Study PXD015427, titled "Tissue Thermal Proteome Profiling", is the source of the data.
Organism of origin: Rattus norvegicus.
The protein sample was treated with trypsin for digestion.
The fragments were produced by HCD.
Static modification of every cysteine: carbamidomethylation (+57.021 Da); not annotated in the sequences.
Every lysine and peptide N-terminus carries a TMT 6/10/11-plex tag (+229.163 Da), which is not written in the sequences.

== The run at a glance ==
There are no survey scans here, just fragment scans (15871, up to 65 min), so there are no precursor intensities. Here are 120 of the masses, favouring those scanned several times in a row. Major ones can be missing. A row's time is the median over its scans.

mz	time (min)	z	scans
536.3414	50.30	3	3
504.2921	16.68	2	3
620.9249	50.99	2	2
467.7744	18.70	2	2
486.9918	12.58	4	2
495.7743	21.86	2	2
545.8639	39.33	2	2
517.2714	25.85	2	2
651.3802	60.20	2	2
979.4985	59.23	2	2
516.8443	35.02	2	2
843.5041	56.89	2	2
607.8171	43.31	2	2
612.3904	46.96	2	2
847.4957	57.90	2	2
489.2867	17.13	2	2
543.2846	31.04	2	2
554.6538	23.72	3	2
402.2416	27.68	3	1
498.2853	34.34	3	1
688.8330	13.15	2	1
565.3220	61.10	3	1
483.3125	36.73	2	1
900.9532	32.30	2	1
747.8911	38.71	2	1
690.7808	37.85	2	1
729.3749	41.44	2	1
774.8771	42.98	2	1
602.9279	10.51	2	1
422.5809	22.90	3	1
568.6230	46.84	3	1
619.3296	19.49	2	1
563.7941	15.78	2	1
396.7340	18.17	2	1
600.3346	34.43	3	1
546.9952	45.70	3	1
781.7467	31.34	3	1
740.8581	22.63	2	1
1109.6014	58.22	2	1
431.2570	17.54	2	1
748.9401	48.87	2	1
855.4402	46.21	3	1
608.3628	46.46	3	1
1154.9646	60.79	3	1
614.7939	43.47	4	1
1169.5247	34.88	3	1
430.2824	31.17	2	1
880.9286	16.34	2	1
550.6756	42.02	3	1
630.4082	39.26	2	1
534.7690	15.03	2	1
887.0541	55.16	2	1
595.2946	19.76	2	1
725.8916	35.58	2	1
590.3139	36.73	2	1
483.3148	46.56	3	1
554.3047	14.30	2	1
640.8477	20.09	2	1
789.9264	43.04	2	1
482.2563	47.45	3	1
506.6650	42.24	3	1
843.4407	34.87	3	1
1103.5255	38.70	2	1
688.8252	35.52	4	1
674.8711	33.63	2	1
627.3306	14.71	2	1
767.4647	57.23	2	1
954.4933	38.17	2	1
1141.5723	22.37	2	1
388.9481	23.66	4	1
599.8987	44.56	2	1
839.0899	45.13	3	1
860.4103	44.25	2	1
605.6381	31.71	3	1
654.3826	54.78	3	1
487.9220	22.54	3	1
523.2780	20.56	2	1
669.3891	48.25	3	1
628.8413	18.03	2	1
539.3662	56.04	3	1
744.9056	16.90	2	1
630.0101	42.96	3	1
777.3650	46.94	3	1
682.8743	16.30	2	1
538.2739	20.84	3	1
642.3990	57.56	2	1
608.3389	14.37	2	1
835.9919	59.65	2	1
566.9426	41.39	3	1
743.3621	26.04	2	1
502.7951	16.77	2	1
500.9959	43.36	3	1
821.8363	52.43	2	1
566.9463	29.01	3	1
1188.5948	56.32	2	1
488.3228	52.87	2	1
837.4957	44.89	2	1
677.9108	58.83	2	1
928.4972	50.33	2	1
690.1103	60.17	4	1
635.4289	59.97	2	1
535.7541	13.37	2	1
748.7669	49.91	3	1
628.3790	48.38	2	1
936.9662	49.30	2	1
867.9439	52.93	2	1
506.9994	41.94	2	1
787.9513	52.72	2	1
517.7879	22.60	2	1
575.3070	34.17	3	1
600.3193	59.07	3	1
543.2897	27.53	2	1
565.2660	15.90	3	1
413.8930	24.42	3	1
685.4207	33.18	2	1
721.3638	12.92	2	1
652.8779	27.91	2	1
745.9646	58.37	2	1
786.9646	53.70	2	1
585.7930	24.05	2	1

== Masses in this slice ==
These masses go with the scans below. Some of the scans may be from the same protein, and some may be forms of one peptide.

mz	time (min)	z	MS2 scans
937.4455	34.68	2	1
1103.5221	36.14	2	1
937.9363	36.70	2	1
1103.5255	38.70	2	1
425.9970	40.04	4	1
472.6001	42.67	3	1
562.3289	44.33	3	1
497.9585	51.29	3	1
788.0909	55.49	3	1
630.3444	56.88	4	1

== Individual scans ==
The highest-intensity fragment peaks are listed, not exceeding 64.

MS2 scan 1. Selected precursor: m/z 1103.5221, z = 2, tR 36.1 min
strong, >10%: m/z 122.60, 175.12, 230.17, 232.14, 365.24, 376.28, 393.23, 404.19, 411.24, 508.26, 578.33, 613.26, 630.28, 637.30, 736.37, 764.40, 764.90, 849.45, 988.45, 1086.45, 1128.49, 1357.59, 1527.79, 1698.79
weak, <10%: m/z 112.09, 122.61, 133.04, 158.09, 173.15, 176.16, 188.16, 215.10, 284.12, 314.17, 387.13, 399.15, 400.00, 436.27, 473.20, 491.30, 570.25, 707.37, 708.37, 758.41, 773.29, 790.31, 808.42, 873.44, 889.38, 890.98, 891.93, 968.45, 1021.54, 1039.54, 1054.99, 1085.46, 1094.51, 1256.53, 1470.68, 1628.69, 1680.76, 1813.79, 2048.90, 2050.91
Call: YN[Deamidated]EVLTQCCTESDK (prob. 99%)
Source protein: Albumin (Alb, P02770)
Assigned peaks: 133.04: imm. C(cam), 230.17: cleaved tag, 365.24: a1, 376.28: y1, 393.23: b1, 491.30: y2, 508.26: b2, 578.33: y3, 637.30: b3, 707.37: y4, 708.37: a4, 736.37: b4, 808.42: y5, 849.45: b5, 968.45: y6, 1094.51: p-H2O 2+, 1128.49: y7, 1256.53: y8, 1357.59: y9, 1470.68: y10, 1628.69: b11, 1698.79: y12

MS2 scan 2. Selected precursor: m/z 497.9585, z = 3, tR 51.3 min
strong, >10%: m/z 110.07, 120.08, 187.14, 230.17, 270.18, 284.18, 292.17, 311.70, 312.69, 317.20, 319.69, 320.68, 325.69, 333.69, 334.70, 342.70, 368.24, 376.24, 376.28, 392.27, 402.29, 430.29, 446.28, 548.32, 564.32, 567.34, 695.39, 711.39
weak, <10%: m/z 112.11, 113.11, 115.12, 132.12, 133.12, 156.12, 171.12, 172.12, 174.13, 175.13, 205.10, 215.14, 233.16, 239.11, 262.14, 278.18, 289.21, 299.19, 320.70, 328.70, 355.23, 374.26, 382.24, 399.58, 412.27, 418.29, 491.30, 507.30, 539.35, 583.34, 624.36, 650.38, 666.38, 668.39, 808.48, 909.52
Call: SIH[Oxidation]TLFGDK (prob. 40%); or SLH[Oxidation]TLFGDK (prob. 10%)
These differ only by I and L, which have the same mass.
Source protein: Albumin (Alb, P02770), if the peptide is right
Assigned peaks, assuming the first: 110.07: imm. H, 120.08: imm. F, 187.14: TL-CO internal, 205.10: FG internal, 215.14: TL internal, 230.17: cleaved tag, 289.21: a1, 292.17: b3 2+, 317.20: b1, 333.69: b4-H2O 2+, 342.70: b4 2+, 376.28: y1, 402.29: a2, 412.27: b2-H2O, 430.29: b2, 491.30: y2, 548.32: y3, 583.34: b3, 666.38: b4-H2O, 695.39: y4, 808.48: y5, 909.52: y6

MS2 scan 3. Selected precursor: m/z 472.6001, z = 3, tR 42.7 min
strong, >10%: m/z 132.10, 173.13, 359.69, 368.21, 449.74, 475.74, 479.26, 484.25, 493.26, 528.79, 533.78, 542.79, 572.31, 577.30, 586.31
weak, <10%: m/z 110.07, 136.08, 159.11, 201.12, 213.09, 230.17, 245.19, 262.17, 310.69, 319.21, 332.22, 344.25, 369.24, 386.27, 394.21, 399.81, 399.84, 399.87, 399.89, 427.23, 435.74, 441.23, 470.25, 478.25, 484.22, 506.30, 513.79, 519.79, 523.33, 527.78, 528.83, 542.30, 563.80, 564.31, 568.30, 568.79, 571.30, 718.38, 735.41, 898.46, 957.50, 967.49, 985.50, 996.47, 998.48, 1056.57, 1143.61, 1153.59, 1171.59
Call: RHPDYSVSLL (prob. 99%)
Source protein: Albumin (Alb, P02770)
Assigned peaks: 110.07: imm. H, 132.10: y1, 136.08: imm. Y, 173.13: SL-CO internal, 201.12: SL internal, 213.09: PD internal, 230.17: cleaved tag, 245.19: y2, 262.17: b2 2+, 310.69: b3 2+, 332.22: y3, 359.69: b4-NH3 2+, 368.21: b4 2+, 386.27: b1, 441.23: b5-NH3 2+, 449.74: b5 2+, 484.25: b6-H2O 2+, 493.26: b6 2+, 506.30: b2-NH3, 523.33: b2, 533.78: b7-H2O 2+, 542.79: b7 2+, 577.30: b8-H2O 2+, 586.31: b8 2+, 718.38: b4-NH3, 735.41: b4, 957.50: a6, 967.49: b6-H2O, 985.50: b6, 1143.61: a8, 1153.59: b8-H2O, 1171.59: b8

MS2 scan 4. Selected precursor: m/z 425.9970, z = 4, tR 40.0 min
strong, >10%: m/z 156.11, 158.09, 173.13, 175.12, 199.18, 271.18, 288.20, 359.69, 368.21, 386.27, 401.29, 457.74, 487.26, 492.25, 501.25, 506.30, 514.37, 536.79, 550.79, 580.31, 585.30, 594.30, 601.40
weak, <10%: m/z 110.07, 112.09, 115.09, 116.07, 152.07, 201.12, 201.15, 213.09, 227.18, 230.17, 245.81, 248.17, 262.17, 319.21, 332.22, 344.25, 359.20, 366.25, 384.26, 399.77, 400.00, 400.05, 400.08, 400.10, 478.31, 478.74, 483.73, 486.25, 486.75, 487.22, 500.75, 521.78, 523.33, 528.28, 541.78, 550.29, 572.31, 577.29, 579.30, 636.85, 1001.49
Call: unknown

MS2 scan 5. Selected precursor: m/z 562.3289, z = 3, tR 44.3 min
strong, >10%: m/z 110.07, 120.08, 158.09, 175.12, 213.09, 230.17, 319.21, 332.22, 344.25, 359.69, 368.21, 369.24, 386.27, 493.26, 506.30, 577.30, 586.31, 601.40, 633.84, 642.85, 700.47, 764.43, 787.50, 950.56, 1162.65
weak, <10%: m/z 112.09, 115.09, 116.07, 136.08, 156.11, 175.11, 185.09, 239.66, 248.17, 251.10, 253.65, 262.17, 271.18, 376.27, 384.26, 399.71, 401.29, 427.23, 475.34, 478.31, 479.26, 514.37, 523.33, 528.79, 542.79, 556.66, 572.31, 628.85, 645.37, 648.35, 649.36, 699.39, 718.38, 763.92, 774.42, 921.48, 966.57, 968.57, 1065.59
Compared with scan 3, the neutral mass is about 269.19 Da heavier. The peaks in common include that scan's b1, b2, b2 2+, b4 2+, b6 2+, b7 2+ and b8 2+. Shifted by that mass: scan 3's y1 to 401.29 (y3 here), y2 to 514.37 (y4 here), y3 to 601.40 (y5 here).
Call: RHPDYSVSLLLR (prob. 99%)
Source protein: Albumin (Alb, P02770)
Assigned peaks: 110.07: imm. H, 112.09: imm. R-NH3, 136.08: imm. Y, 158.09: y1-NH3, 175.12: y1, 185.09: PD-CO internal, 213.09: PD internal, 230.17: cleaved tag, 251.10: YS internal, 253.65: b2-NH3 2+, 262.17: b2 2+, 271.18: y2-NH3, 359.69: b4-NH3 2+, 368.21: b4 2+, 384.26: y3-NH3, 386.27: b1, 401.29: y3, 493.26: b6 2+, 506.30: b2-NH3, 514.37: y4, 523.33: b2, 542.79: b7 2+, 556.66: p-NH3 3+, 577.30: b8-H2O 2+, 586.31: b8 2+, 601.40: y5, 633.84: b9-H2O 2+, 642.85: b9 2+, 699.39: b10 2+, 700.47: y6, 718.38: b4-NH3, 787.50: y7, 950.56: y8, 1065.59: y9, 1162.65: y10

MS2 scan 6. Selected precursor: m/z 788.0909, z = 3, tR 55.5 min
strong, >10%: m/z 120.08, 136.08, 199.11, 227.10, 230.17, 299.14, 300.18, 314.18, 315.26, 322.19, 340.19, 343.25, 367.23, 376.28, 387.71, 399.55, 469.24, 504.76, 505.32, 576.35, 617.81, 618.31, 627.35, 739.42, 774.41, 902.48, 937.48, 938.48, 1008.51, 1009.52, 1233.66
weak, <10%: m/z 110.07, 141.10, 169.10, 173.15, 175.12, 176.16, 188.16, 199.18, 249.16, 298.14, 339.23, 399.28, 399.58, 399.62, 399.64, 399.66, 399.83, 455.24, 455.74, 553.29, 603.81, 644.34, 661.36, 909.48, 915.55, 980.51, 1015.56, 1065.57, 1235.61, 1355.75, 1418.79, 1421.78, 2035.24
Call: HPYFYAPELLYYAEK (prob. 99%)
Source protein: Albumin (Alb, P02770)
Assigned peaks: 110.07: imm. H, 120.08: imm. F, 136.08: imm. Y, 141.10: AP-CO internal, 169.10: AP internal, 199.11: PE-CO internal, 227.10: PE internal, 230.17: cleaved tag, 298.14: APE internal, 314.18: b3 2+, 339.23: a1, 340.19: PEL internal, 367.23: b1, 376.28: y1, 387.71: b4 2+, 469.24: b5 2+, 504.76: b6 2+, 505.32: y2, 553.29: b7 2+, 576.35: y3, 617.81: b8 2+, 618.31: b8 2+ isotope, 627.35: b3, 739.42: y4, 774.41: b4, 902.48: y5, 909.48: a5, 937.48: b5, 938.48: b5 isotope, 980.51: a6, 1008.51: b6, 1009.52: b6 isotope, 1015.56: y6

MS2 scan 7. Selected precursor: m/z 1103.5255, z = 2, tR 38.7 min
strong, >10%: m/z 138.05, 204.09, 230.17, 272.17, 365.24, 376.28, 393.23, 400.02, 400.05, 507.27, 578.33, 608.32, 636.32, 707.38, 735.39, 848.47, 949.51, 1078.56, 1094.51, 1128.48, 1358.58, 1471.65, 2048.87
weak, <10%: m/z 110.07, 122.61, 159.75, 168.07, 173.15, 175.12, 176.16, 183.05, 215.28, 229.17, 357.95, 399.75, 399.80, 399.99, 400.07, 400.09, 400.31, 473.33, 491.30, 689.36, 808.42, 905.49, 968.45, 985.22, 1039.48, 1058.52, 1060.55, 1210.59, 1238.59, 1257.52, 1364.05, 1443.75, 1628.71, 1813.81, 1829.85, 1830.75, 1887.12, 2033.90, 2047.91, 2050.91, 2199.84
The same precursor as scan 1, but 3 min later. A modification may sit on another residue here, which would move the fragments between the two sites. The peaks in common include scan 1's b11, y1, y2, y3, y4, y5, y6 and y7.
Call: YNEVLTQ[Deamidated]CCTESDK (prob. 99%)
Source protein: Albumin (Alb, P02770)
Assigned peaks: 230.17: cleaved tag, 365.24: a1, 376.28: y1, 393.23: b1, 491.30: y2, 507.27: b2, 578.33: y3, 608.32: a3, 636.32: b3, 689.36: y4-H2O, 707.38: y4, 735.39: b4, 808.42: y5, 848.47: b5, 949.51: b6, 968.45: y6, 1060.55: b7-H2O, 1078.56: b7, 1094.51: p-H2O 2+, 1128.48: y7, 1210.59: a8, 1238.59: b8, 1257.52: y8, 1358.58: y9, 1471.65: y10, 1628.71: b11, 1813.81: y13, 1830.75: b13

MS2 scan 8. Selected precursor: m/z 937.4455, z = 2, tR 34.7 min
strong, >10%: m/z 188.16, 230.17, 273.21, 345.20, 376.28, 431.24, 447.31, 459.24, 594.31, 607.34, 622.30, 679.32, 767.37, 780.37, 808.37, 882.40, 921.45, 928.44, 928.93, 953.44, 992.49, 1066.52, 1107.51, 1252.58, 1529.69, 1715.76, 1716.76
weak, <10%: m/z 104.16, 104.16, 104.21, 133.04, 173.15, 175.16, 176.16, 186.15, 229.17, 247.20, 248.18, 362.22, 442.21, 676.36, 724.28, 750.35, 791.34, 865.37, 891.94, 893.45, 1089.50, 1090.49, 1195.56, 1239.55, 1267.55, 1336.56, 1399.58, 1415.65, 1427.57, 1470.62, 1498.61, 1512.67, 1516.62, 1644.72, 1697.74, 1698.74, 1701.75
Call: DNYGELADCCAK (prob. 99%)
Source protein: Albumin (Alb, P02770)
Assigned peaks: 133.04: imm. C(cam), 230.17: cleaved tag, 345.20: b1, 376.28: y1, 431.24: a2, 442.21: b2-NH3, 447.31: y2, 459.24: b2, 594.31: a3, 607.34: y3, 622.30: b3, 679.32: b4, 750.35: y4-NH3, 767.37: y4, 780.37: a5, 791.34: b5-NH3, 808.37: b5, 865.37: y5-NH3, 882.40: y5, 893.45: a6, 921.45: b6, 928.44: p-H2O 2+, 928.93: p-NH3 2+, 953.44: y6, 992.49: b7, 1066.52: y7, 1089.50: b8-H2O, 1090.49: b8-NH3, 1107.51: b8, 1195.56: y8, 1239.55: a9, 1252.58: y9, 1267.55: b9, 1399.58: a10, 1415.65: y10, 1427.57: b10, 1470.62: a11, 1498.61: b11, 1512.67: y11-NH3, 1529.69: y11

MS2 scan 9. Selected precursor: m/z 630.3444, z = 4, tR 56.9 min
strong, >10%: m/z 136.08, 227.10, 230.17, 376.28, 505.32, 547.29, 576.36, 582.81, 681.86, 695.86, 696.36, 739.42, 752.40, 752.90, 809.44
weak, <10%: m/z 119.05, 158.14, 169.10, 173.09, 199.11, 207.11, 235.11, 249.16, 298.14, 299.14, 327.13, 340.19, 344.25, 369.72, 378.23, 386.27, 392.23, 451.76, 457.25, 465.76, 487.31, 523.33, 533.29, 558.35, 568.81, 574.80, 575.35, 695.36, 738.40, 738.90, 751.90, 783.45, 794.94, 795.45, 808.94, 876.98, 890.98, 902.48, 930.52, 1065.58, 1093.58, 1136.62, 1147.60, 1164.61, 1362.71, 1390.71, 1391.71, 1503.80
Relative to scan 6, the neutral mass is about 156.10 Da heavier. Shared peaks include that scan's y1, y2, y3, y4 and y5. Shifted by that mass, divided by the ion's charge: that scan's b1 to 523.33 (b2 here), b3 to 783.45 (b4 here), b3 2+ to 392.23 (b4 2+ here), b4 to 930.52 (b5 here), b4 2+ to 465.76 (b5 2+ here).
Call: RHPYFYAPELLYYAEK (prob. 99%)
Source protein: Albumin (Alb, P02770)
Assigned peaks: 136.08: imm. Y, 169.10: AP internal, 199.11: PE-CO internal, 207.11: YA-CO internal, 227.10: PE internal, 230.17: cleaved tag, 235.11: YA internal, 298.14: APE internal, 299.14: YY-CO internal, 327.13: YY internal, 340.19: PEL internal, 376.28: y1, 386.27: b1, 392.23: b4 2+, 457.25: b5-NH3 2+, 465.76: b5 2+, 487.31: y2-H2O, 505.32: y2, 523.33: b2, 547.29: b6 2+, 558.35: y3-H2O, 576.36: y3, 582.81: b7 2+, 695.86: b9 2+, 696.36: b9 2+ isotope, 739.42: y4, 752.40: b10 2+, 752.90: b10 2+ isotope, 783.45: b4, 808.94: b11 2+, 809.44: b11 2+ isotope, 902.48: y5, 930.52: b5, 1065.58: a6, 1093.58: b6, 1136.62: a7, 1147.60: b7-NH3, 1164.61: b7, 1362.71: a9, 1390.71: b9, 1391.71: b9 isotope, 1503.80: b10

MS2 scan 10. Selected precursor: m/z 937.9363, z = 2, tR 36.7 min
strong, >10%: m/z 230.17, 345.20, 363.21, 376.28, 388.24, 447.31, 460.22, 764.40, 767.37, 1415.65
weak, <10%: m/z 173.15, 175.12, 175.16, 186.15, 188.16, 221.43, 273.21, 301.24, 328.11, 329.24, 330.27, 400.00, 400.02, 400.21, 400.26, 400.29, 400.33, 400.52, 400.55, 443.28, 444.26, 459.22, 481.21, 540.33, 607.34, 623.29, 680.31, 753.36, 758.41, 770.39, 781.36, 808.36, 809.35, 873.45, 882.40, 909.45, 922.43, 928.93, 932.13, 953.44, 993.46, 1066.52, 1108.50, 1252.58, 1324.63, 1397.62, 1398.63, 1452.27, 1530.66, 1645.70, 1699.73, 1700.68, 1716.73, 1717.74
Compared with scan 8, this peptide measures about 0.98 Da heavier. The peaks in common include that scan's y2, y3, y4, y5, y6, y7, y9 and y10. Moved by the same mass: scan 8's b2 to 460.22, b3 to 623.29, b4 to 680.31, b5 to 809.35, b6 to 922.43.
Call: DN[Deamidated]YGELADCCAK (prob. 99%)
Source protein: Albumin (Alb, P02770)
Assigned peaks: 230.17: cleaved tag, 345.20: b1, 376.28: y1, 447.31: y2, 460.22: b2, 607.34: y3, 623.29: b3, 680.31: b4, 767.37: y4, 781.36: a5, 809.35: b5, 882.40: y5, 922.43: b6, 928.93: p-H2O 2+, 953.44: y6, 993.46: b7, 1066.52: y7, 1108.50: b8, 1252.58: y9, 1398.63: y10-NH3, 1415.65: y10, 1530.66: y11

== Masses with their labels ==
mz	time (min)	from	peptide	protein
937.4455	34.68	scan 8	DNYGELADCCAK	Alb
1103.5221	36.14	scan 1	YN[Deamidated]EVLTQCCTESDK	Alb
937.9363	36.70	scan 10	DN[Deamidated]YGELADCCAK	Alb
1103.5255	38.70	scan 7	YNEVLTQ[Deamidated]CCTESDK	Alb
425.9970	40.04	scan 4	unlabelled	-
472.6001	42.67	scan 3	RHPDYSVSLL	Alb
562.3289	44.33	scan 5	RHPDYSVSLLLR	Alb
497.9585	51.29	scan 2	SIH[Oxidation]TLFGDK (only a guess)	Alb, if the peptide is right
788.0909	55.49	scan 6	HPYFYAPELLYYAEK	Alb
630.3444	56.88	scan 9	RHPYFYAPELLYYAEK	Alb

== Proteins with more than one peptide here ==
- Scans 1, 3, 5, 6, 7, 8, 9 and 10: 6 peptides of Albumin (Alb, P02770). These scans cover residues 106-117, 169-198 and 361-372 of its 608 residues. Scan 2 may belong here too.